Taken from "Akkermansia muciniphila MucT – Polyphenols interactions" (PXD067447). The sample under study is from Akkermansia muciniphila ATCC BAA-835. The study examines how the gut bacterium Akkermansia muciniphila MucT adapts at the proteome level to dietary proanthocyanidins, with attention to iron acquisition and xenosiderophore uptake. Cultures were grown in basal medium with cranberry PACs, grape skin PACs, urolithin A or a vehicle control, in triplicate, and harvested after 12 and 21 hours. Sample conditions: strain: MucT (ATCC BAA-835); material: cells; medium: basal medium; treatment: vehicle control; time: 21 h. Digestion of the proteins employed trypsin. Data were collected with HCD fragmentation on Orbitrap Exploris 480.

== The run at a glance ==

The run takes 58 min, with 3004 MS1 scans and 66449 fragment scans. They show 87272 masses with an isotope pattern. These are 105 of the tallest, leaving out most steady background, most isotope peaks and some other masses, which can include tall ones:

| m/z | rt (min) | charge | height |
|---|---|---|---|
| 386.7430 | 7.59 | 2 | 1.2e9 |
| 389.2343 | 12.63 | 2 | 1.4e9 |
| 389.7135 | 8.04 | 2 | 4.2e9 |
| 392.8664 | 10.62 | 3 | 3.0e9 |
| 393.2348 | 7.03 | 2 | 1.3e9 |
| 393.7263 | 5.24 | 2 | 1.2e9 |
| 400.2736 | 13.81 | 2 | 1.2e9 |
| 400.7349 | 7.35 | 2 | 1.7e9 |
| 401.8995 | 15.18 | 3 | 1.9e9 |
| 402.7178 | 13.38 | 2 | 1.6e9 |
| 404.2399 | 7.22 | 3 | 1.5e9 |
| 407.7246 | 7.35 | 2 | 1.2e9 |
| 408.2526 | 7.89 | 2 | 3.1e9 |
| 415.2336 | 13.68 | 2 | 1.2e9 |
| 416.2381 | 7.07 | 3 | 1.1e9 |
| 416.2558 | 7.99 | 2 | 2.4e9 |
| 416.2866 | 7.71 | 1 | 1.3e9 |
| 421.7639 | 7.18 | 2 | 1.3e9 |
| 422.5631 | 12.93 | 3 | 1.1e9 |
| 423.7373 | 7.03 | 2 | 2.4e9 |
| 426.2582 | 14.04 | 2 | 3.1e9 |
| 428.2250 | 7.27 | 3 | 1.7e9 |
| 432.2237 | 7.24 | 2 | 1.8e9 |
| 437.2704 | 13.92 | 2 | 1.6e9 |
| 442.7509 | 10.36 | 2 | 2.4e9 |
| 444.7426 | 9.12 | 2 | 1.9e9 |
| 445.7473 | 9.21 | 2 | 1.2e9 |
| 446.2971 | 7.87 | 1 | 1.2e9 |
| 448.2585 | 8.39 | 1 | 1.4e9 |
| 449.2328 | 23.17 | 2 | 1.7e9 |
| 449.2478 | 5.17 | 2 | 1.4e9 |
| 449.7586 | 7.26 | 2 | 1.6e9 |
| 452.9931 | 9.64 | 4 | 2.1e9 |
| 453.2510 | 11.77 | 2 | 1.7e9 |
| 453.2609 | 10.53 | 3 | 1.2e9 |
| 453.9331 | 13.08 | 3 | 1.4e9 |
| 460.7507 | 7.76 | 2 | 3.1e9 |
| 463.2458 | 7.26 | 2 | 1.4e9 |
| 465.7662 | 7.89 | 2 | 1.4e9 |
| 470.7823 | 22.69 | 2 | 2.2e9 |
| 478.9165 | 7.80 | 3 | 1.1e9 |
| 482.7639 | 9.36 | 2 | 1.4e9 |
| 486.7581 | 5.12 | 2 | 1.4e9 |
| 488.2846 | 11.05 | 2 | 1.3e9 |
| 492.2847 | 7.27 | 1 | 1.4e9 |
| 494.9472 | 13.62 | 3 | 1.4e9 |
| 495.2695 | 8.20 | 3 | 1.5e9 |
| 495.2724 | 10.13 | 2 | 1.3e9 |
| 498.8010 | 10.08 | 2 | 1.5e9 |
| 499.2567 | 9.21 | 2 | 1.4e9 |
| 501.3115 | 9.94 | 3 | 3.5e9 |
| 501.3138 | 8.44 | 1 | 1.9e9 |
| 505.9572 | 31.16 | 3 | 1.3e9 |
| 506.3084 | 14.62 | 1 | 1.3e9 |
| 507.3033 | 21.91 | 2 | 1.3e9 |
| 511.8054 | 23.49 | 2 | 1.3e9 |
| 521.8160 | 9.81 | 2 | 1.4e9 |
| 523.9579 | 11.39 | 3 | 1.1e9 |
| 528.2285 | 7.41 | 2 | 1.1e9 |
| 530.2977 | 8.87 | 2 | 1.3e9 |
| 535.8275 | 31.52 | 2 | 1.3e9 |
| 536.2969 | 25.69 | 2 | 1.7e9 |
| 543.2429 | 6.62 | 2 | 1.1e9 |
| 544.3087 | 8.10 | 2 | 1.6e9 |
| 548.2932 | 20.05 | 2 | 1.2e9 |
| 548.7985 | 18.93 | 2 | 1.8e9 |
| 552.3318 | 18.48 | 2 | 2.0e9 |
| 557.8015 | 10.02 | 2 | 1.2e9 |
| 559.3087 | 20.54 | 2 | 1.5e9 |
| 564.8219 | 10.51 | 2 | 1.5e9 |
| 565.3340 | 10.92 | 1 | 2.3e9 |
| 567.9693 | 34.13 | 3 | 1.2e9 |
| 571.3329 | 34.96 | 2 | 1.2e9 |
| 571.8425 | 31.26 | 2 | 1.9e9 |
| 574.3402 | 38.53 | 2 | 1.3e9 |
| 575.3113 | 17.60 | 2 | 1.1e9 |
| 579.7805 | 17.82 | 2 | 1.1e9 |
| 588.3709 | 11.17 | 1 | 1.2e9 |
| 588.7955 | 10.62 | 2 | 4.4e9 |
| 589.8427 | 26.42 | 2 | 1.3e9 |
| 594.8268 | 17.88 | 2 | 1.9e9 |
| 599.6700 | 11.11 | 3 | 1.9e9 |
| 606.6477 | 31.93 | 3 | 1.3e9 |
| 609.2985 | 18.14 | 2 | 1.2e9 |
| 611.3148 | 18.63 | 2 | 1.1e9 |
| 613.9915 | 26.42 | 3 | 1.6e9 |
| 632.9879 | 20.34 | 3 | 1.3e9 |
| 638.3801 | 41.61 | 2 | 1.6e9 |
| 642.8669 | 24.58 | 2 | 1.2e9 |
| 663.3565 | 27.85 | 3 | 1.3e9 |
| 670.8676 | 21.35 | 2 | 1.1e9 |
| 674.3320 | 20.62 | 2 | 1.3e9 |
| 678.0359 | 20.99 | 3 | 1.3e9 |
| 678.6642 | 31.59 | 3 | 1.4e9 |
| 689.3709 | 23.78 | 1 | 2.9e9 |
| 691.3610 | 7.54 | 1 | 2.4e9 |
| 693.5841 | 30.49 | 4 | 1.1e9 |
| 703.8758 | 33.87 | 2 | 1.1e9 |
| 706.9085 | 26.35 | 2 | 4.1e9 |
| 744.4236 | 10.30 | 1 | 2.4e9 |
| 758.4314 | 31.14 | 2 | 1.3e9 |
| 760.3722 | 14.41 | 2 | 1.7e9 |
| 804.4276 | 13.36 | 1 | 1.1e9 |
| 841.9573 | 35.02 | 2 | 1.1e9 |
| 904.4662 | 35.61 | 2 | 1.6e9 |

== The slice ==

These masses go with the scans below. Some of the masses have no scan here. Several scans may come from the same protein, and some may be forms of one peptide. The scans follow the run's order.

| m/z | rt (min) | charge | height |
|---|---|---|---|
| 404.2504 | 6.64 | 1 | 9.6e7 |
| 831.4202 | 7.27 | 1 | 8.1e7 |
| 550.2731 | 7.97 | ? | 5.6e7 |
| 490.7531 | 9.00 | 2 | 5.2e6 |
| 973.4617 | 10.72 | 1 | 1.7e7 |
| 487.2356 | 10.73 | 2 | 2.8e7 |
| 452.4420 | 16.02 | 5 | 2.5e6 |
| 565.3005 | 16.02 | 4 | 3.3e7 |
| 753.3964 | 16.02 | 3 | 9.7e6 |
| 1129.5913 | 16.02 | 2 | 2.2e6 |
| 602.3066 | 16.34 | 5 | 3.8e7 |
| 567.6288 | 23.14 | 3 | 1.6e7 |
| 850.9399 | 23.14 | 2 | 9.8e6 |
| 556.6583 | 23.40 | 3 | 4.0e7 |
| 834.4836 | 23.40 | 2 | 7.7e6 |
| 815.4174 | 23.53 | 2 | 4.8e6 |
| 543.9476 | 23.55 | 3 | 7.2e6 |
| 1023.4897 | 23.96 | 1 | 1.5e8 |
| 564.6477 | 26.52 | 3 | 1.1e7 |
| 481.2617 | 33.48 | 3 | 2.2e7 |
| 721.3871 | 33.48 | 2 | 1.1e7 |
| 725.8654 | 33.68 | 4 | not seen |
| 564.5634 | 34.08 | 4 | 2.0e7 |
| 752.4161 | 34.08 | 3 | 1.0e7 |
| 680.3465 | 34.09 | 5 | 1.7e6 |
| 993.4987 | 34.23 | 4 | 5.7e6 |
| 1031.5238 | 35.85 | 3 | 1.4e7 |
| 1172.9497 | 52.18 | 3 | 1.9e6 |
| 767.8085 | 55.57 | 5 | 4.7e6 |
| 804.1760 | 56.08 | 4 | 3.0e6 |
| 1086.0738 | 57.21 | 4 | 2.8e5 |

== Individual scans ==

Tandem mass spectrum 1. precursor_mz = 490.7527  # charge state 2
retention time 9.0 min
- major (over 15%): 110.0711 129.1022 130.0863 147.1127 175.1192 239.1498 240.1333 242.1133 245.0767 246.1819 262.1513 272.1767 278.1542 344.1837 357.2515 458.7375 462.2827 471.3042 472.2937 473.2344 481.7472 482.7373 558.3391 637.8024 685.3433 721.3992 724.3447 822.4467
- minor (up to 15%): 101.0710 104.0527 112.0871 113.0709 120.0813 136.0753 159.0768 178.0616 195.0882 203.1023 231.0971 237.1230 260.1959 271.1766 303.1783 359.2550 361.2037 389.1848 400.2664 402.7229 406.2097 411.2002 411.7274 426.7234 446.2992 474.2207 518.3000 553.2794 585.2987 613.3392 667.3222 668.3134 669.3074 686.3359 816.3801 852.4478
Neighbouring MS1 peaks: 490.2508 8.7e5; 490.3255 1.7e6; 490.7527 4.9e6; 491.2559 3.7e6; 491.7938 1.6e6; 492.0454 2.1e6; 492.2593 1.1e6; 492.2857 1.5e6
Interpretation: QKGNFQMK
ID confidence: near certain, 99%
Not ruled out: none
Peak annotations:
* 129.1022 = y1-18
* 481.7472 = parent-18^2
* 724.3447 = y6
* 147.1127 = y1
* 239.1498 = b2-18
* 278.1542 = y2
* 130.0863 = y1-17
* 240.1333 = b2-17
* 685.3433 = b6-18
* 553.2794 = y4
* 104.0527 = imm. M
* 101.0710 = a1
* 406.2097 = y3
* 120.0813 = imm. F
* 426.7234 = y7^2
* 816.3801 = b7-18
* 389.1848 = y3-17
* 411.2002 = b4-17
* 667.3222 = y5

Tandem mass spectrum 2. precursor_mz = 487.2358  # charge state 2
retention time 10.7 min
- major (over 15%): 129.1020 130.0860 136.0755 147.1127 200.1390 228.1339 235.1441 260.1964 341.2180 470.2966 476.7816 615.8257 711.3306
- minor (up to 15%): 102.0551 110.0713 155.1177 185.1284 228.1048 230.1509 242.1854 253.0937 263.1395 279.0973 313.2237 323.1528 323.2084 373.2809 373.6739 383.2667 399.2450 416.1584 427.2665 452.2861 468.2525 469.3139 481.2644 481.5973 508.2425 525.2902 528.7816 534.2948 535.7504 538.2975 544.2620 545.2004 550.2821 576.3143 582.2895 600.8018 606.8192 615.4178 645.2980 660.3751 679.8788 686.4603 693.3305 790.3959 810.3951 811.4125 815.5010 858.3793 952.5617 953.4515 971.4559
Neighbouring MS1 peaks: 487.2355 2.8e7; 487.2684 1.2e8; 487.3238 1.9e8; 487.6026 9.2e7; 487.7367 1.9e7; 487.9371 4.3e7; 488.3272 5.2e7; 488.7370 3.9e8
Interpretation: YVENYGTK
ID confidence: near certain, 99%
Not ruled out: none
Peak annotations:
* 129.1020 = y1-18
* 136.0755 = imm. Y
* 147.1127 = y1
* 711.3306 = y6
* 235.1441 = a2
* 130.0860 = y1-17
* 810.3951 = y7
* 230.1509 = y2-18
* 582.2895 = y5
* 102.0551 = imm. E
* 263.1395 = b2
Probable second peptide in the scan: TKYDHEANKLLK [z=3] - y2 260.1964, y3 373.2809, b4 508.2425, y5 615.4178, b5 645.2980, y6 686.4603, y7 815.5010, y8 952.5617

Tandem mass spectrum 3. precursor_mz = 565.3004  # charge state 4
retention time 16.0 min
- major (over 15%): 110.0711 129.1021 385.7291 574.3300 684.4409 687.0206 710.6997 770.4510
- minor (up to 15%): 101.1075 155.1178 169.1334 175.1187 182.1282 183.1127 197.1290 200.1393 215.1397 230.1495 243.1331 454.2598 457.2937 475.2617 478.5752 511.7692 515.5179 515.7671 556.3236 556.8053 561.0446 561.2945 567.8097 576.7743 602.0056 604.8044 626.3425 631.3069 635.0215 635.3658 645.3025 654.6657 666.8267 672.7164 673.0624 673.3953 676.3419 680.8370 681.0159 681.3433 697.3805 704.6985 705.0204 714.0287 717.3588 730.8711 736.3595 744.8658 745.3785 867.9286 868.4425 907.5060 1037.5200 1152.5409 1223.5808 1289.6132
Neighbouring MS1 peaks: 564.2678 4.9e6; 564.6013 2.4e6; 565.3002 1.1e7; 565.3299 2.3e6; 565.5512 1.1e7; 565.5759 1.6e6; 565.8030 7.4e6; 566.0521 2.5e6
Interpretation: KAPARPGFPQGEDHPVVNVSR
ID confidence: near certain, 99%
Not ruled out: none
Peak annotations:
* 687.0206 = y19^3
* 770.4510 = y7
* 710.6997 = y20^3
* 385.7291 = y7^2
* 574.3300 = y5
* 110.0711 = imm. H
* 561.2945 = parent-17^4 13C
* 673.3953 = y6
* 561.0446 = parent-17^4
* 626.3425 = internal PARPGF
* 717.3588 = y13^2
* 200.1393 = b2
* 454.2598 = y8^2
* 169.1334 = internal PV-28
* 744.8658 = b14^2
* 475.2617 = y4
* 604.8044 = y11^2
* 175.1187 = y1
* 183.1127 = b2-17
* 515.5179 = y19^4
* 197.1290 = internal PV
* 515.7671 = y19^4 13C
* 478.5752 = y13^3
* 676.3419 = b13^2
* 907.5060 = y8
* 556.3236 = y5-18
* 867.9286 = y16^2
* 182.1282 = b2-18
* 511.7692 = y9^2
* 736.3595 = b14-17^2
* 101.1075 = a1
* 654.6657 = y18^3

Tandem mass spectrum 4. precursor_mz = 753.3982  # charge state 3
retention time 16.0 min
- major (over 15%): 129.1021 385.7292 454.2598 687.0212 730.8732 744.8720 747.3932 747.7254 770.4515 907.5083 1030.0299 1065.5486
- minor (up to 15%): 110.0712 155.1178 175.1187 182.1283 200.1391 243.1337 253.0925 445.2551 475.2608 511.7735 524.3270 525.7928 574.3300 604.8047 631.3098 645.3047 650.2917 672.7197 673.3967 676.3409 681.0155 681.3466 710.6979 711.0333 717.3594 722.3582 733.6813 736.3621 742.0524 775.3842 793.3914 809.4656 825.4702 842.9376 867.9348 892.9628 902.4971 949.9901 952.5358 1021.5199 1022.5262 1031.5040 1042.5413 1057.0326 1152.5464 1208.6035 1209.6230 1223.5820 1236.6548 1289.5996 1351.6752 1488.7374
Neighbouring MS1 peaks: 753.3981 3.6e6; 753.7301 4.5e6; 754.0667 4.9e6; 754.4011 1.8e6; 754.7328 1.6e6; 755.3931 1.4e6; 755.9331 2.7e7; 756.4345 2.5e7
Same neutral mass as scan 3, at another charge and at about the same time. Recurring here: that scan's y8, y8^2, y9^2, y11^2, y13^2, y16^2, y19^3 and y20^3.
Interpretation: KAPARPGFPQGEDHPVVNVSR
ID confidence: near certain, 99%
Not ruled out: none
Peak annotations:
* 770.4515 = y7
* 1030.0299 = y19^2
* 747.7254 = parent-17^3
* 744.8720 = b14^2
* 687.0212 = y19^3
* 747.3932 = parent-18^3
* 385.7292 = y7^2
* 1065.5486 = y20^2
* 907.5083 = y8
* 454.2598 = y8^2
* 1351.6752 = b13
* 110.0712 = imm. H
* 711.0333 = y20^3 13C
* 717.3594 = y13^2
* 574.3300 = y5
* 676.3409 = b13^2
* 825.4702 = b8
* 673.3967 = y6
* 867.9348 = y16^2
* 175.1187 = y1
* 710.6979 = y20^3
* 736.3621 = b14-17^2
* 1022.5262 = y9
* 200.1391 = b2
* 524.3270 = b5
* 604.8047 = y11^2
* 445.2551 = y8-18^2
* 475.2608 = y4
* 511.7735 = y9^2
* 1236.6548 = b12
* 1208.6035 = y11
* 1021.5199 = y19-17^2
* 842.9376 = b16^2
* 1488.7374 = b14
* 1042.5413 = b20^2
* 253.0925 = internal DH
* 793.3914 = b15^2
* 182.1283 = b2-18
* 525.7928 = b10^2
* 1057.0326 = y20-17^2

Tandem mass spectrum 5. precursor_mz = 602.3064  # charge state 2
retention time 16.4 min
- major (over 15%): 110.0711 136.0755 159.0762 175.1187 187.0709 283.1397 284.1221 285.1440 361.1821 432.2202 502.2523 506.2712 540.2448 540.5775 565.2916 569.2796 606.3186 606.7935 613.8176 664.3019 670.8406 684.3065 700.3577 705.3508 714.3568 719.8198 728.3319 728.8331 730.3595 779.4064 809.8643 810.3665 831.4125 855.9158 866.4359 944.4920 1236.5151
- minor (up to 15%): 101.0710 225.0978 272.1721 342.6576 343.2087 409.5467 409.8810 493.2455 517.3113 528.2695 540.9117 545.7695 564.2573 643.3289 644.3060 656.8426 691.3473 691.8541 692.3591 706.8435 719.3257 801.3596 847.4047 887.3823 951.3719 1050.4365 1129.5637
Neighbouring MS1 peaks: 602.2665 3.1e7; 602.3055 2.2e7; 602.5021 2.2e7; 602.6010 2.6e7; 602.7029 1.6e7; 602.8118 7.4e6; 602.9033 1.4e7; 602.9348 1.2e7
Interpretation: LSHSFDQTLR
ID confidence: very likely, 90%
Not ruled out: none
Peak annotations:
* 110.0711 = imm. H
* 866.4359 = y7
* 175.1187 = y1
* 502.2523 = y8^2
* 779.4064 = y6
* 493.2455 = y8-18^2
* 545.7695 = y9^2
* 101.0710 = imm. Q
* 517.3113 = y4
Probable second peptide in the scan: DAYQDSRDAVDHAADR [z=3] - b2 187.0709, y3 361.1821, y4 432.2202, y5 569.2796, y6 684.3065, b11 1236.5151

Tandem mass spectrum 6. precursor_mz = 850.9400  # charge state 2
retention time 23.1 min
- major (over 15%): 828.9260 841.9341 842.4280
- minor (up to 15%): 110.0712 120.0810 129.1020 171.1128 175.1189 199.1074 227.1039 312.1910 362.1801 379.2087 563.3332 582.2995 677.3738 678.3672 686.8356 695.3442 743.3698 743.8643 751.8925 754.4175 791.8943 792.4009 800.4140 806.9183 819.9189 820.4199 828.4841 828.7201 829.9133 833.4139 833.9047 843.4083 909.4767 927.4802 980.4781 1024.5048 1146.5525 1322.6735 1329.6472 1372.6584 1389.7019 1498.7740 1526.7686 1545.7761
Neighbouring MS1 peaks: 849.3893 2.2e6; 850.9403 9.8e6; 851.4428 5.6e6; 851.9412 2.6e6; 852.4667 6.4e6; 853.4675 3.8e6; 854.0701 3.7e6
Interpretation: TPLPENTRDNALGFR
ID confidence: near certain, 99%
Not ruled out: none
Peak annotations:
* 842.4280 = parent-17^2
* 841.9341 = parent-18^2
* 677.3738 = y6
* 1372.6584 = y12-17
* 1024.5048 = b9
* 695.3442 = y12^2
* 686.8356 = y12-17^2
* 175.1189 = y1
* 582.2995 = y10^2
* 800.4140 = y14^2
* 199.1074 = b2
* 751.8925 = y13^2
* 312.1910 = b3
* 171.1128 = a2
* 792.4009 = y7
* 1526.7686 = b14
* 743.3698 = y13-17^2
* 379.2087 = y3
* 1322.6735 = b12
* 362.1801 = y3-17
* 227.1039 = internal PE
* 1389.7019 = y12
* 1146.5525 = y10-17
* 563.3332 = y5
* 909.4767 = b8
* 120.0810 = imm. F
* 1498.7740 = a14
* 791.8943 = y14-17^2

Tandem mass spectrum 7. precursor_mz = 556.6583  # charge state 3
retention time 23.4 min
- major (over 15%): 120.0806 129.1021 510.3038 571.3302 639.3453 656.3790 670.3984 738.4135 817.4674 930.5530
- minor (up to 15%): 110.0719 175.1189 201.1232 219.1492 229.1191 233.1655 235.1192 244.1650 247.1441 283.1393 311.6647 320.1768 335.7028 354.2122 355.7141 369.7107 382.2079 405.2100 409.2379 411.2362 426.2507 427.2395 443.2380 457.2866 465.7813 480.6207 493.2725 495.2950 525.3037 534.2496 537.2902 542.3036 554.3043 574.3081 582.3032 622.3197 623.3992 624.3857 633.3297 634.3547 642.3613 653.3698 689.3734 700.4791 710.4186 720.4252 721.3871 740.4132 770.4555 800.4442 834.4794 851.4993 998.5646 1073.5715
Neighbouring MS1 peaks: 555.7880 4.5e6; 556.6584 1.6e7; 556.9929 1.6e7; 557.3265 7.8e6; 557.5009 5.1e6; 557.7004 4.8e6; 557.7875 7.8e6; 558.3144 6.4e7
Interpretation: DIKPANVIFVNGRPK
ID confidence: near certain, 99%
Not ruled out: none
Peak annotations:
* 817.4674 = y7
* 571.3302 = y5
* 738.4135 = b7
* 670.3984 = y6
* 639.3453 = b6
* 129.1021 = y1-18
* 120.0806 = imm. F
* 656.3790 = y12^2
* 930.5530 = y8
* 201.1232 = a2
* 382.2079 = internal PANV
* 851.4993 = b8
* 720.4252 = y13^2
* 457.2866 = y4
* 622.3197 = b6-17
* 721.3871 = b7-17
* 800.4442 = y7-17
* 409.2379 = y7^2
* 219.1492 = internal FV-28
* 369.7107 = b7^2
* 283.1393 = internal PAN
* 554.3043 = y5-17
* 653.3698 = y6-17
* 495.2950 = internal PANVI
* 998.5646 = b9
* 244.1650 = y2
* 320.1768 = b6^2
* 335.7028 = y6^2
* 465.7813 = y8^2
* 427.2395 = internal VNGR
* 710.4186 = a7
* 525.3037 = b5
* 426.2507 = b8^2
* 834.4794 = b8-17
* 411.2362 = internal KPAN
* 229.1191 = b2
* 480.6207 = y13^3
* 311.6647 = b6-17^2
* 642.3613 = internal PANVIF
* 247.1441 = internal FV

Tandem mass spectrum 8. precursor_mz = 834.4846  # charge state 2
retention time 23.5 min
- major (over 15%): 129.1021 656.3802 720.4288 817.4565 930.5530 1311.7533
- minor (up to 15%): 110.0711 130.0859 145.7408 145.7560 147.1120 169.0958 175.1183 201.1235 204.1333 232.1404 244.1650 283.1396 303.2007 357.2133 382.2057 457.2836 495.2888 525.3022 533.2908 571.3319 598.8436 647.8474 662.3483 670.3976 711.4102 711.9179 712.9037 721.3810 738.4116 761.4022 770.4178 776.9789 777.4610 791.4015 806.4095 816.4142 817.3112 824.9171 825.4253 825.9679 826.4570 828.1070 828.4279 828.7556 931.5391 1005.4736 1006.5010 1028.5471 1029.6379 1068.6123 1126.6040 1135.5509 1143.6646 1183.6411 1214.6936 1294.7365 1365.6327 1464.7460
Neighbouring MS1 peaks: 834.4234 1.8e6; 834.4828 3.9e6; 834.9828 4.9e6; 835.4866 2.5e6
The same neutral mass as scan 7, at another charge and at about the same time. Shared peaks include that scan's b7, y2, y4, y5, y6, y8, y12^2 and y13^2.
Interpretation: DIKPANVIFVNGRPK
ID confidence: near certain, 99%
Not ruled out: none
Peak annotations:
* 1311.7533 = y12
* 129.1021 = y1-18
* 720.4288 = y13^2
* 656.3802 = y12^2
* 930.5530 = y8
* 776.9789 = y14^2
* 825.9679 = parent-17^2
* 201.1235 = a2
* 1143.6646 = y10
* 670.3976 = y6
* 571.3319 = y5
* 1294.7365 = y12-17
* 711.9179 = y13-17^2
* 1214.6936 = y11
* 382.2057 = internal PANV
* 147.1120 = y1
* 495.2888 = internal PANVI
* 244.1650 = y2
* 283.1396 = internal PAN
* 169.0958 = internal PA
* 721.3810 = b7-17
* 357.2133 = b3
* 525.3022 = b5
* 738.4116 = b7
* 457.2836 = y4
* 712.9037 = b13^2
* 130.0859 = y1-17

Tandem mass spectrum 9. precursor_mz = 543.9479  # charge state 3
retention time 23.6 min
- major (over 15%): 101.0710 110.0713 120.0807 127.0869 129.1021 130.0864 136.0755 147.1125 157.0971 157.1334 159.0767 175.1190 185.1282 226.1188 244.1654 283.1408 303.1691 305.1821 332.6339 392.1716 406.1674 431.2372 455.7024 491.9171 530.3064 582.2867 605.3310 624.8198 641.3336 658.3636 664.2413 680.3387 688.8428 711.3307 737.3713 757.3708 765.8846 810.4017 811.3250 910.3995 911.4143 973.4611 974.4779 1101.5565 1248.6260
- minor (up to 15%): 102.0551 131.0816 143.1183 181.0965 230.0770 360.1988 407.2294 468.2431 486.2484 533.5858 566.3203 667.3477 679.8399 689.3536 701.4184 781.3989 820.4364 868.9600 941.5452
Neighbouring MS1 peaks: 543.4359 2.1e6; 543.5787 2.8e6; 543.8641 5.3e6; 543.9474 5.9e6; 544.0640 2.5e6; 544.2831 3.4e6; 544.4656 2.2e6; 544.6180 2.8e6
Against scan 2, the neutral mass is about 656.36 Da heavier. The peaks in common include that scan's y1, y5, y6 and y7.
Interpretation: VGPQFKYVENYGTK
ID confidence: near certain, 99%
Not ruled out: none
Peak annotations:
* 129.1021 = a2
* 765.8846 = y13^2
* 136.0755 = imm. Y
* 120.0807 = imm. F
* 491.9171 = y12^3
* 101.0710 = imm. Q
* 973.4611 = y8
* 711.3307 = y6
* 810.4017 = y7
* 737.3713 = y12^2
* 680.3387 = y11-17^2
* 226.1188 = internal PQ
* 147.1125 = y1
* 1101.5565 = y9
* 1248.6260 = y10
* 283.1408 = internal GPQ
* 582.2867 = y5
* 157.0971 = b2
* 757.3708 = y13-17^2
* 130.0864 = y1-17
* 688.8428 = y11^2
* 305.1821 = y3
* 624.8198 = y10^2
* 159.0767 = internal GT
* 679.8399 = y11-18^2
* 468.2431 = y4
* 131.0816 = internal GT-28
* 820.4364 = b7
* 102.0551 = imm. E

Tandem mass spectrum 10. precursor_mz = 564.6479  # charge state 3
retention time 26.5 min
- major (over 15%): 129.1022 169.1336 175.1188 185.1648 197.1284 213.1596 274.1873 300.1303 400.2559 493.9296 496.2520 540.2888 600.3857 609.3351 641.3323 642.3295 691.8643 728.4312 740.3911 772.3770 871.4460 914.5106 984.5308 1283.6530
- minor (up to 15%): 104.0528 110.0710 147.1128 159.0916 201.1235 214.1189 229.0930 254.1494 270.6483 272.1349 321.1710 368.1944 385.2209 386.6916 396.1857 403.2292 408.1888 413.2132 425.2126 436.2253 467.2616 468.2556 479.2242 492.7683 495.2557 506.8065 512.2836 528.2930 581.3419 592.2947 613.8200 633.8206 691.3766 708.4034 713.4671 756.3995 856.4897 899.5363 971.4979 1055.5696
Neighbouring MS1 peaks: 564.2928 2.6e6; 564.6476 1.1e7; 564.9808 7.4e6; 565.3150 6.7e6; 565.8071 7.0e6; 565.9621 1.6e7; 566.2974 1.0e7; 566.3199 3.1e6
Interpretation: LVPVGGNALVMTHEVR
ID confidence: near certain, 99%
Not ruled out: none
Peak annotations:
* 772.3770 = y6
* 169.1336 = internal VP-28
* 871.4460 = y7
* 642.3295 = y12^2
* 185.1648 = a2
* 493.9296 = y14^3
* 641.3323 = y5
* 740.3911 = y14^2
* 984.5308 = y8
* 691.8643 = y13^2
* 496.2520 = internal PVGGNA
* 540.2888 = y4
* 197.1284 = internal VP
* 1283.6530 = y12
* 175.1188 = y1
* 213.1596 = b2
* 274.1873 = y2
* 300.1303 = internal GGNA
* 1055.5696 = y9
* 403.2292 = y3
* 436.2253 = y7^2
* 708.4034 = b8
* 104.0528 = imm. M
* 214.1189 = internal VGG
* 386.6916 = y6^2
* 321.1710 = y5^2
* 492.7683 = y8^2
* 229.0930 = internal GGN
* 110.0710 = imm. H
* 385.2209 = y3-18
* 633.8206 = y12-17^2
* 254.1494 = internal PVG
* 613.8200 = y11^2
* 425.2126 = internal PVGGN
* 270.6483 = y4^2
* 691.3766 = b8-17

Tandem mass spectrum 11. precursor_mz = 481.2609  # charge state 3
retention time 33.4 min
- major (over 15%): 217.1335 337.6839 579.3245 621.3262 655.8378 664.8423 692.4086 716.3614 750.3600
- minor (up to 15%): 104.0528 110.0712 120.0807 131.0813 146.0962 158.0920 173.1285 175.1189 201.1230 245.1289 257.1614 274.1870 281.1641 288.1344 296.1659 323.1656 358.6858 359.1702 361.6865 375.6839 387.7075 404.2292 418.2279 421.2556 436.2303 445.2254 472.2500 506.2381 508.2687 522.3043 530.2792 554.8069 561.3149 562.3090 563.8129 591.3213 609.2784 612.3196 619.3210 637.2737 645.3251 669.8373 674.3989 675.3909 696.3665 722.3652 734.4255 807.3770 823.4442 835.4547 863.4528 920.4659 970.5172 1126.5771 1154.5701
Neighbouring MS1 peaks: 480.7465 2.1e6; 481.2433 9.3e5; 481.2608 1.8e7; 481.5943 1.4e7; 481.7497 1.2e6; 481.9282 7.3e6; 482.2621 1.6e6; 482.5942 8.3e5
Interpretation: LSDRFMLGTFVR
ID confidence: near certain, 99%
Not ruled out: none
Peak annotations:
* 664.8423 = y11^2
* 579.3245 = y5
* 750.3600 = b6
* 655.8378 = y11-18^2
* 621.3262 = y10^2
* 692.4086 = y6
* 421.2556 = y3
* 563.8129 = y9^2
* 722.3652 = a6
* 522.3043 = y4
* 619.3210 = b5
* 175.1189 = y1
* 120.0807 = imm. F
* 561.3149 = y5-18
* 274.1870 = y2
* 104.0528 = imm. M
* 173.1285 = a2
* 472.2500 = b4
* 920.4659 = b8
* 612.3196 = y10-18^2
* 970.5172 = y8
* 674.3989 = y6-18
* 257.1614 = y2-17
* 591.3213 = a5
* 823.4442 = y7
* 281.1641 = y5-18^2
* 201.1230 = b2
* 359.1702 = internal SDR
* 554.8069 = y9-18^2
* 404.2292 = y3-17
* 158.0920 = y1-17
* 506.2381 = internal SDRF
* 375.6839 = b6^2

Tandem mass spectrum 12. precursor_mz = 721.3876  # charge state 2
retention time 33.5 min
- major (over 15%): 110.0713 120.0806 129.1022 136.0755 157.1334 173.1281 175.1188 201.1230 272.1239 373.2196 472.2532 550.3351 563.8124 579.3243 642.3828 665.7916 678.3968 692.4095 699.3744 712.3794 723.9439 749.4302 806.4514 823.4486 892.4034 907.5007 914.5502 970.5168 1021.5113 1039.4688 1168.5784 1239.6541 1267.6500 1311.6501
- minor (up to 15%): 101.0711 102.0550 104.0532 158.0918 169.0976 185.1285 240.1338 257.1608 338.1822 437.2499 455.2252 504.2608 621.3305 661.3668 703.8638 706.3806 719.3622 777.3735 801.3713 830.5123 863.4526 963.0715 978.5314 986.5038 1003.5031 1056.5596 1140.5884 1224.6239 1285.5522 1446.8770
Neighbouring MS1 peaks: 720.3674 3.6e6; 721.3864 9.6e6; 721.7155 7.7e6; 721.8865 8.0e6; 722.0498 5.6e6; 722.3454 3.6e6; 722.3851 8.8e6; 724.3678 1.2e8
The same neutral mass as scan 11, at another charge and at about the same time. Recurring here: that scan's b4, y1, y5, y6, y7, y8, y9^2 and y10^2.
Interpretation: LSDRFMLGTFVR
ID confidence: near certain, 99%
Not ruled out: none
Peak annotations:
* 563.8124 = y9^2
* 175.1188 = y1
* 712.3794 = parent-18^2
* 970.5168 = y8
* 120.0806 = imm. F
* 579.3243 = y5
* 1168.5784 = b10
* 823.4486 = y7
* 1267.6500 = b11
* 692.4095 = y6
* 1021.5113 = b9
* 1239.6541 = a11
* 201.1230 = b2
* 173.1281 = a2
* 1311.6501 = y11-17
* 472.2532 = b4
* 1224.6239 = y10-17
* 1003.5031 = b9-18
* 621.3305 = y10^2
* 257.1608 = y2-17
* 1140.5884 = a10
* 104.0532 = imm. M
* 455.2252 = b4-17
* 158.0918 = y1-17
Probable second peptide in the scan: AIDTLKLEGDEATGAQIVYR [z=3] - b2 185.1285, y2 338.1822, y3 437.2499, y4 550.3351, b6 642.3828, y5 678.3968, y6 749.4302, y7 806.4514, y8 907.5007, y9 978.5314, b10 1056.5596

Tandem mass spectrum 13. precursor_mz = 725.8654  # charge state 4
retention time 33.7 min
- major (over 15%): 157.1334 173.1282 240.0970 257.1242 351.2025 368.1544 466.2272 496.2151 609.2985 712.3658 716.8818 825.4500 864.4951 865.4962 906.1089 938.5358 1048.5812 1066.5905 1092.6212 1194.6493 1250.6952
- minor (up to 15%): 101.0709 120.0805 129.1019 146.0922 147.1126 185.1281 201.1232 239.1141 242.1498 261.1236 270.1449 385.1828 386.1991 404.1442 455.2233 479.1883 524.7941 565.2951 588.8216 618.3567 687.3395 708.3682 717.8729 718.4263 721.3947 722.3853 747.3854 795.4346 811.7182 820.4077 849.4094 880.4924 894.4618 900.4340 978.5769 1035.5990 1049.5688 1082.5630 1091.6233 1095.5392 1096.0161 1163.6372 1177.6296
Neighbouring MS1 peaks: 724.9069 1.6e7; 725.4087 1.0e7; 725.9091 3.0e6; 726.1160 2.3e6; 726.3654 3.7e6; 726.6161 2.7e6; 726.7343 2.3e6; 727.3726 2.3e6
Interpretation: ALGLIDQHDSYRLPKDEEWSSWVR
ID confidence: very likely, 90%
Not ruled out: none
Peak annotations:
* 906.1089 = y22^3
* 157.1334 = a2
* 466.2272 = y7-18^2
* 849.4094 = y20^3
* 811.7182 = y19^3
* 101.0709 = imm. Q
* 242.1498 = b3
* 1095.5392 = y17^2
* 185.1281 = b2
* 820.4077 = y6
Probable second peptide in the scan: QQQQIIFVDGFK [z=2] - y1 147.1126, b2 257.1242, y3 351.2025, b3 385.1828, y5 565.2951, y6 712.3658, y7 825.4500, y8 938.5358, y9 1066.5905, y10 1194.6493

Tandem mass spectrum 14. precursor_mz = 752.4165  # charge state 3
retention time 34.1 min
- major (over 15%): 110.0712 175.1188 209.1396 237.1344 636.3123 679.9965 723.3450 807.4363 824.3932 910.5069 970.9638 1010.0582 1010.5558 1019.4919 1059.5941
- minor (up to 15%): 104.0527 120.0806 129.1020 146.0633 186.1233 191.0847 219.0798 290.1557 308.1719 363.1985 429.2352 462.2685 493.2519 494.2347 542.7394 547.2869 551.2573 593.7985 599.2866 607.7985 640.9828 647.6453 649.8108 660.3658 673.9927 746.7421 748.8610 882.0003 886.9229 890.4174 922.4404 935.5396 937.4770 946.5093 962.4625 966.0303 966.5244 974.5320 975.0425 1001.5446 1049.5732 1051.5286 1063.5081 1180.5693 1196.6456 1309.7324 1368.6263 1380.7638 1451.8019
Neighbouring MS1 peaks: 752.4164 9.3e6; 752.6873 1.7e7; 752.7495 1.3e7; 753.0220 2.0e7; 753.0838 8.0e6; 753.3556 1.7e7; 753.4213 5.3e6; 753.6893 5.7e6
Interpretation: HVAQGPLTAALFNKFLKEDR
ID confidence: near certain, 99%
Not ruled out: none
Peak annotations:
* 1010.5558 = y18^2 13C
* 209.1396 = a2
* 1010.0582 = y18^2
* 237.1344 = b2
* 110.0712 = imm. H
* 910.5069 = y16^2
* 807.4363 = y6
* 1059.5941 = b11
* 175.1188 = y1
* 429.2352 = b9-18^2
* 1196.6456 = y9
* 1049.5732 = y8
* 946.5093 = b10
* 975.0425 = b18-17^2
* 1309.7324 = y10
* 882.0003 = y15^2
* 660.3658 = y5
* 966.5244 = y17-17^2 13C
* 1001.5446 = y18-17^2
* 120.0806 = imm. F
* 974.5320 = y17^2
* 493.2519 = b5
* 746.7421 = parent-17^3
* 1380.7638 = y11
* 547.2869 = y4
* 1451.8019 = y12
* 308.1719 = b3
* 966.0303 = y17-17^2
* 935.5396 = y7

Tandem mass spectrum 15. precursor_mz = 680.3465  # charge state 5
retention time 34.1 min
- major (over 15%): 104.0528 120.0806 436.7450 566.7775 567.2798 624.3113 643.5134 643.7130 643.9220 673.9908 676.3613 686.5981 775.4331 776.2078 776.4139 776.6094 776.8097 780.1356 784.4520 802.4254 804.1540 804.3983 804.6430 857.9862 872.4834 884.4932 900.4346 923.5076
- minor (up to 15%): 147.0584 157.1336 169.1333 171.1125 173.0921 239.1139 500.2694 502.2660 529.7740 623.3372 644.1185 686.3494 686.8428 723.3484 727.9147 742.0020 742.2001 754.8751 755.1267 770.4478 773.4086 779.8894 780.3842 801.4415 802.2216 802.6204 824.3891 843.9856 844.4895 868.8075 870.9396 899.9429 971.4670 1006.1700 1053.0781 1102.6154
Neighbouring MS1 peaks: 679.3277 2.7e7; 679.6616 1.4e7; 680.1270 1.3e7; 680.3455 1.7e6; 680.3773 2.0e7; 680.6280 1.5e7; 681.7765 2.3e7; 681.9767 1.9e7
Interpretation: unassigned

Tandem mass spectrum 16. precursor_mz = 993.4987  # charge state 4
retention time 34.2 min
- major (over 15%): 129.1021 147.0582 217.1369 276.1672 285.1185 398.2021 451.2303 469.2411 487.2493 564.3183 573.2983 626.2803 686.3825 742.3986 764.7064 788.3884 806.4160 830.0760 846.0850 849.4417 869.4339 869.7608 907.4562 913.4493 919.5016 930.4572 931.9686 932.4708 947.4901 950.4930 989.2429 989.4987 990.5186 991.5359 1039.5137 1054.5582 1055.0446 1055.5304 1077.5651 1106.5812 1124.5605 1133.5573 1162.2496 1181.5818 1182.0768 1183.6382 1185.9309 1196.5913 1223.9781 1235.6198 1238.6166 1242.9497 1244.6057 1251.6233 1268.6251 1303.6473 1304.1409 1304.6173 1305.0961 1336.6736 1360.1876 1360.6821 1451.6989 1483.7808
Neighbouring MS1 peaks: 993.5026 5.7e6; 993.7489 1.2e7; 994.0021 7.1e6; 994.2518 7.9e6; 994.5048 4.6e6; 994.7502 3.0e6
Interpretation: GGSTLALGGVLKEYHPPTDSQPWKDTEGVTYLPAETR
ID confidence: toss-up, 45%
Not ruled out: GGSTLALGGVLKEYHPPTDSQPWKDTEGVTYIPAETR (toss-up, 45%)
The sequence fits with Ile and with Leu.
Peak annotations (first sequence):
* 573.2983 = y5
* 950.4930 = y8
* 1124.5605 = y30^3
* 1244.6057 = y22^2
* 1106.5812 = y10
* 1304.1409 = y23-18^2
* 1360.6821 = b26-17^2 13C
* 1055.0446 = b21^2
* 849.4417 = y7
* 830.0760 = y22^3
* 1304.6173 = y23-17^2
* 1185.9309 = y32^3
* 1196.5913 = b23^2
* 1162.2496 = y31^3
* 1251.6233 = b24-18^2
* 686.3825 = y6
* 1483.7808 = b15
* 932.4708 = y8-18
* 469.2411 = b6-18
* 989.4987 = parent-17^4 13C
* 276.1672 = y2
* 487.2493 = b6
* 989.2429 = parent-17^4
* 931.9686 = y16^2
* 285.1185 = b4-18
* 742.3986 = b15^2
* 398.2021 = b5-18
* 1451.6989 = y13
* 1235.6198 = y11
* 947.4901 = b19^2
* 1133.5573 = b32^3
* 1360.1876 = b26-17^2
* 1039.5137 = y18^2
* 626.2803 = internal PPTDSQ
* 1336.6736 = y12

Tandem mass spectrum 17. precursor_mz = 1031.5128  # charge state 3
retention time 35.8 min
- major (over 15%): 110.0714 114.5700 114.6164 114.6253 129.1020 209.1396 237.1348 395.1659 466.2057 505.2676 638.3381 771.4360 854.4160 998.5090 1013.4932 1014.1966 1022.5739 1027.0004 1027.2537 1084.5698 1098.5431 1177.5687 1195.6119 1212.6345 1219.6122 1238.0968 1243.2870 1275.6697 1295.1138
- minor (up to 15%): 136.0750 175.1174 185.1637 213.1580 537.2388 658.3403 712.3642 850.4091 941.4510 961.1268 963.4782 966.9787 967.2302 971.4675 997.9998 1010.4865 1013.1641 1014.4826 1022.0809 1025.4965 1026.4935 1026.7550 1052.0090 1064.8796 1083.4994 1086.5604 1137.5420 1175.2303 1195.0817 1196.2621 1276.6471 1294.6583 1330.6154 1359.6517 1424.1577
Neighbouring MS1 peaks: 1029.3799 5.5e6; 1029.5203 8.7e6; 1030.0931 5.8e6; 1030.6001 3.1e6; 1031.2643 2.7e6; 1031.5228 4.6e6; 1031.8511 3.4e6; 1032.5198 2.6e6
Interpretation: VLYEISTGKDRMDFPELPDDLPEGTVR
ID confidence: very likely, 90%
Not ruled out: none
Peak annotations:
* 1098.5431 = y10
* 1238.0968 = y22^2
* 998.5090 = b17^2 13C
* 771.4360 = y7
* 505.2676 = b4
* 1359.6517 = b24^2
* 850.4091 = y15^2
* 1294.6583 = y23^2
* 997.9998 = b17^2
* 175.1174 = y1
* 658.3403 = y6
* 136.0750 = imm. Y
* 941.4510 = b16^2
* 213.1580 = b2
* 185.1637 = a2
* 1025.4965 = parent-18^3
Probable second peptide in the scan: DAAHAAFMDKMVRDELAFAGNGKIYSVKPAGDTLAVANR [z=4] - b4 395.1659, b5 466.2057, b6 537.2388, y11 1084.5698

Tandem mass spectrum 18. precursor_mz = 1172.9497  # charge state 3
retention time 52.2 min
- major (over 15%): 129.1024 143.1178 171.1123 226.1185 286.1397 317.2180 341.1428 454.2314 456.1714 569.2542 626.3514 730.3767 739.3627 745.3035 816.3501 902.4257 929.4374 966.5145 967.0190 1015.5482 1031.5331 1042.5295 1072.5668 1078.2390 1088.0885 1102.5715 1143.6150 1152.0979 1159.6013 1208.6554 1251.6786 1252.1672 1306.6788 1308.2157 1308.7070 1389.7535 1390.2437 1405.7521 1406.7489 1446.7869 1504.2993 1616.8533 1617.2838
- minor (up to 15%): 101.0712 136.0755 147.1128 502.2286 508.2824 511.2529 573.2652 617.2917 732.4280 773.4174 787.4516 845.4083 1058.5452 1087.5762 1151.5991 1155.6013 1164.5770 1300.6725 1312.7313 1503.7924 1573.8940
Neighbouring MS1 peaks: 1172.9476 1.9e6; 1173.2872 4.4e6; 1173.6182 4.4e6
Interpretation: GLDPQDLYLSLQLEPDKSVVFGSPWTNSLGIK
ID confidence: near certain, 99%
Not ruled out: none
Peak annotations:
* 1015.5482 = y9
* 341.1428 = internal DPQ
* 1159.6013 = y11
* 967.0190 = y18^2 13C
* 1306.6788 = y12
* 739.3627 = b7
* 143.1178 = a2
* 1406.7489 = y13 13C
* 966.5145 = y18^2
* 1405.7521 = y13
* 902.4257 = b8
* 1389.7535 = y25^2
* 1102.5715 = y10
* 1152.0979 = y21^2 13C
* 454.2314 = internal LDPQ
* 171.1123 = b2
* 1251.6786 = y23^2
* 1308.2157 = y24^2
* 286.1397 = b3
* 730.3767 = internal PQDLYL
* 456.1714 = internal DPQD
* 129.1024 = y1-18
* 317.2180 = y3
* 626.3514 = internal PDKSVV
* 617.2917 = internal PQDLY
* 1151.5991 = y21^2
* 511.2529 = b5
* 508.2824 = y9^2
* 1087.5762 = y20^2
* 1503.7924 = y27^2
* 732.4280 = y7
* 136.0755 = imm. Y
* 101.0712 = imm. Q
* 147.1128 = y1

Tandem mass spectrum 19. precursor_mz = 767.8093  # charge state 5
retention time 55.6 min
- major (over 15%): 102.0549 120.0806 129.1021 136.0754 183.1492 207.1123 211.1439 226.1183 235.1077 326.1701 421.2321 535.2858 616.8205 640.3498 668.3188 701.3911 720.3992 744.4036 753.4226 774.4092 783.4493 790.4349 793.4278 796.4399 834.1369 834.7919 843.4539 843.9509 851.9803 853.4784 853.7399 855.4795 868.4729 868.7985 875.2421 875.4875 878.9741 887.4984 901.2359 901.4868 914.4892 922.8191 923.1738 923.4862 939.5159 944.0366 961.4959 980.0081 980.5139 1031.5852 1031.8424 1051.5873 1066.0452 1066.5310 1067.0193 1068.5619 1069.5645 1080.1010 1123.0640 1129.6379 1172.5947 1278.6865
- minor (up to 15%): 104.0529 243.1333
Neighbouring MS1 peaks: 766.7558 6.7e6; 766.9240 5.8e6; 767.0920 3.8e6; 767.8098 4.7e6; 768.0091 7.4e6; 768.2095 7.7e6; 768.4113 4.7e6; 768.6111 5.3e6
Interpretation: FSGNKPLPLDYCLEVGSQLAHALLYLHSKNLTHR
ID confidence: near certain, 99%
Not ruled out: none
Peak annotations:
* 753.4226 = y20^3
* 720.3992 = y19^3
* 120.0806 = imm. F
* 1080.1010 = y19^2
* 744.4036 = b7
* 1069.5645 = b10
* 834.1369 = y22^3
* 796.4399 = y21^3
* 136.0754 = imm. Y
* 878.9741 = y15-17^2
* 535.2858 = b10^2
* 868.4729 = y23^3
* 887.4984 = y15^2
* 843.9509 = y14-17^2 13C
* 851.9803 = y14^2
* 211.1439 = internal PL
* 843.4539 = y14-17^2
* 944.0366 = y16^2
* 326.1701 = internal PLD
* 668.3188 = b12^2
* 183.1492 = internal PL-28
* 207.1123 = y3^2
* 1129.6379 = y20^2
* 640.3498 = y5
* 855.4795 = y7
* 701.3911 = y18^3
* 1067.0193 = b20^2
* 1051.5873 = y18^2
* 102.0549 = imm. E
* 235.1077 = b2
* 421.2321 = b8^2
* 783.4493 = y13^2
* 616.8205 = b11^2
* 922.8191 = y24^3
* 243.1333 = internal LE

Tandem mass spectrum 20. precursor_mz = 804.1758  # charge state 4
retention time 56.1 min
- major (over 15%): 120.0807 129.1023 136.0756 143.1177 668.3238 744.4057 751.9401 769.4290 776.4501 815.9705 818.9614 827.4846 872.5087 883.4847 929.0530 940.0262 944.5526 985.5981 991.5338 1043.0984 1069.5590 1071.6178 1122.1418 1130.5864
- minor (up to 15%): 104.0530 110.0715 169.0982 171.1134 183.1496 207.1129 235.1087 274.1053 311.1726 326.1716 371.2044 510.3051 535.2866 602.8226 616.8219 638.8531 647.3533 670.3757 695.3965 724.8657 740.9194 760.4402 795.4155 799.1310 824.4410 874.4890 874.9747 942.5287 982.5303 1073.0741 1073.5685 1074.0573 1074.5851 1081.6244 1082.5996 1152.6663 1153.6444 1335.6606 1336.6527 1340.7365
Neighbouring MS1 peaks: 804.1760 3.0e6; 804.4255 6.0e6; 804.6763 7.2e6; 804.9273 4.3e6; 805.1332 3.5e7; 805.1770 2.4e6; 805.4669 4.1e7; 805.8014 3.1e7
Against scan 19, this peptide measures about 621.34 Da lighter. Shared peaks include scan 19's b2, b7, b10, b10^2, b11^2 and b12^2. Shifted by that mass, divided by the ion's charge: scan 19's y18^2 to 740.9194 (y13^2 here), y19^2 to 769.4290 (y14^2 here), y20^2 to 818.9614 (y15^2 here).
Interpretation: FSGNKPLPLDYCLEVGSQLAHALLYLHSK
ID confidence: near certain, 99%
Not ruled out: none
Peak annotations:
* 769.4290 = y14^2
* 818.9614 = y15^2
* 120.0807 = imm. F
* 883.4847 = y16^2
* 940.0262 = y17^2
* 136.0756 = imm. Y
* 129.1023 = y1-18
* 991.5338 = y18^2
* 744.4057 = b7
* 1069.5590 = b10
* 668.3238 = b12^2
* 1130.5864 = y20^2
* 944.5526 = y8
* 110.0715 = imm. H
* 874.4890 = y16-18^2
* 326.1716 = internal PLD
* 535.2866 = b10^2
* 207.1129 = a2
* 740.9194 = y13^2
* 1073.5685 = y19^2 13C
* 371.2044 = y3
* 760.4402 = y6
* 1336.6527 = b12 13C
* 235.1087 = b2
* 616.8219 = b11^2
* 1335.6606 = b12
* 824.4410 = b8-17
* 647.3533 = y5
* 1081.6244 = y9
* 982.5303 = y18-18^2
* 1152.6663 = y10
* 1073.0741 = y19^2
* 1340.7365 = y24^2
* 724.8657 = b13^2
* 874.9747 = y16-17^2

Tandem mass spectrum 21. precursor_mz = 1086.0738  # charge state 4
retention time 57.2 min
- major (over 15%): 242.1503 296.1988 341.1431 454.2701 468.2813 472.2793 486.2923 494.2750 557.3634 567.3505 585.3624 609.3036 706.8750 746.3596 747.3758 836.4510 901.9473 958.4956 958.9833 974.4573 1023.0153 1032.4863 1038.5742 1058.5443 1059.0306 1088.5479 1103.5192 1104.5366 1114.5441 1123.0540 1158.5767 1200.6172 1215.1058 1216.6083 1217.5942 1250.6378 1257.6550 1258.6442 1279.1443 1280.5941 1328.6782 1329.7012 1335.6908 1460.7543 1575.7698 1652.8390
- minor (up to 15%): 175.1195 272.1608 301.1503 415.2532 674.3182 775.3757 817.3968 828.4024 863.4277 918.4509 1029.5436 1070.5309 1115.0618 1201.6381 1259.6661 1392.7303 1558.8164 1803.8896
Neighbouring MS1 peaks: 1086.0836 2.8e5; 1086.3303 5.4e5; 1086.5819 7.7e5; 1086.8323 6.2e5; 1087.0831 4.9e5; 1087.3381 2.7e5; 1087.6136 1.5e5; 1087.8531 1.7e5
Interpretation: unknown

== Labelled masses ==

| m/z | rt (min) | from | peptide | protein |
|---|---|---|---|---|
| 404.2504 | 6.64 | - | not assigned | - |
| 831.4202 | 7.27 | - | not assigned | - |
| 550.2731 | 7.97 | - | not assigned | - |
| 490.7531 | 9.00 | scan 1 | QKGNFQMK | Serine/threonine protein kinase (B2ULD4) |
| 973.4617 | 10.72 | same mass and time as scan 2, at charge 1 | YVENYGTK | Uncharacterized protein (B2UKW2) |
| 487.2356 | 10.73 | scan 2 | YVENYGTK | Uncharacterized protein (B2UKW2) |
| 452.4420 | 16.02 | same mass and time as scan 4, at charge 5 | KAPARPGFPQGEDHPVVNVSR | Serine/threonine protein kinase (B2ULD4) |
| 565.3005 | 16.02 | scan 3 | KAPARPGFPQGEDHPVVNVSR | Serine/threonine protein kinase (B2ULD4) |
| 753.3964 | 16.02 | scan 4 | KAPARPGFPQGEDHPVVNVSR | Serine/threonine protein kinase (B2ULD4) |
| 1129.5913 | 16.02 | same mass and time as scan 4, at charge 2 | KAPARPGFPQGEDHPVVNVSR | Serine/threonine protein kinase (B2ULD4) |
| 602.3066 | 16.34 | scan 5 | LSHSFDQTLR | Uncharacterized protein (B2UKW2) |
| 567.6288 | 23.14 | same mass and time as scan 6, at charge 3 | TPLPENTRDNALGFR | Serine/threonine protein kinase (B2ULD4) |
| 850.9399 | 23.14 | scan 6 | TPLPENTRDNALGFR | Serine/threonine protein kinase (B2ULD4) |
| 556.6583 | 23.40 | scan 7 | DIKPANVIFVNGRPK | Serine/threonine protein kinase (B2ULD4) |
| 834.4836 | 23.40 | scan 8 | DIKPANVIFVNGRPK | Serine/threonine protein kinase (B2ULD4) |
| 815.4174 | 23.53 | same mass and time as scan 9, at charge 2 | VGPQFKYVENYGTK | Uncharacterized protein (B2UKW2) |
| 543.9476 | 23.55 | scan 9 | VGPQFKYVENYGTK | Uncharacterized protein (B2UKW2) |
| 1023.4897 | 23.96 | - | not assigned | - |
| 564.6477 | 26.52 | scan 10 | LVPVGGNALVMTHEVR | Serine/threonine protein kinase (B2ULD4) |
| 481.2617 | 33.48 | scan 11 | LSDRFMLGTFVR | Uncharacterized protein (B2UKW2) |
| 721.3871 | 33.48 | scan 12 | LSDRFMLGTFVR | Uncharacterized protein (B2UKW2) |
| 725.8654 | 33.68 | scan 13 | ALGLIDQHDSYRLPKDEEWSSWVR | Serine/threonine protein kinase (B2ULD4) |
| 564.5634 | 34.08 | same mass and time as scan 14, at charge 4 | HVAQGPLTAALFNKFLKEDR | Serine/threonine protein kinase (B2ULD4) |
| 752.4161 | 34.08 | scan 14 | HVAQGPLTAALFNKFLKEDR | Serine/threonine protein kinase (B2ULD4) |
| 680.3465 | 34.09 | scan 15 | not assigned | - |
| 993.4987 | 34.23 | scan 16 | GGSTLALGGVLKEYHPPTDSQPWKDTEGVTYLPAETR (I or L uncertain) | Serine/threonine protein kinase (B2ULD4) |
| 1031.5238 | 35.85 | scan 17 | VLYEISTGKDRMDFPELPDDLPEGTVR | Serine/threonine protein kinase (B2ULD4) |
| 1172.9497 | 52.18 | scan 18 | GLDPQDLYLSLQLEPDKSVVFGSPWTNSLGIK | Serine/threonine protein kinase (B2ULD4) |
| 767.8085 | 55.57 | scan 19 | FSGNKPLPLDYCLEVGSQLAHALLYLHSKNLTHR | Serine/threonine protein kinase (B2ULD4) |
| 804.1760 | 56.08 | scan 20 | FSGNKPLPLDYCLEVGSQLAHALLYLHSK | Serine/threonine protein kinase (B2ULD4) |
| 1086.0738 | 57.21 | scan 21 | not assigned | - |

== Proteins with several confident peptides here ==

- Scans 1, 3, 4, 6, 7, 8, 10, 13, 14, 16, 17, 18, 19 and 20: 12 peptides of Serine/threonine protein kinase (Amuc_0078, B2ULD4). These scans cover residues 133-181, 221-247, 414-478, 600-647, 661-681, 697-720 and 844-858 of its 872 residues.
- Scans 2, 5, 9, 11 and 12: 4 peptides of Uncharacterized protein (Amuc_1412, B2UKW2). These scans cover residues 115-124, 251-264 and 277-288 of its 404 residues.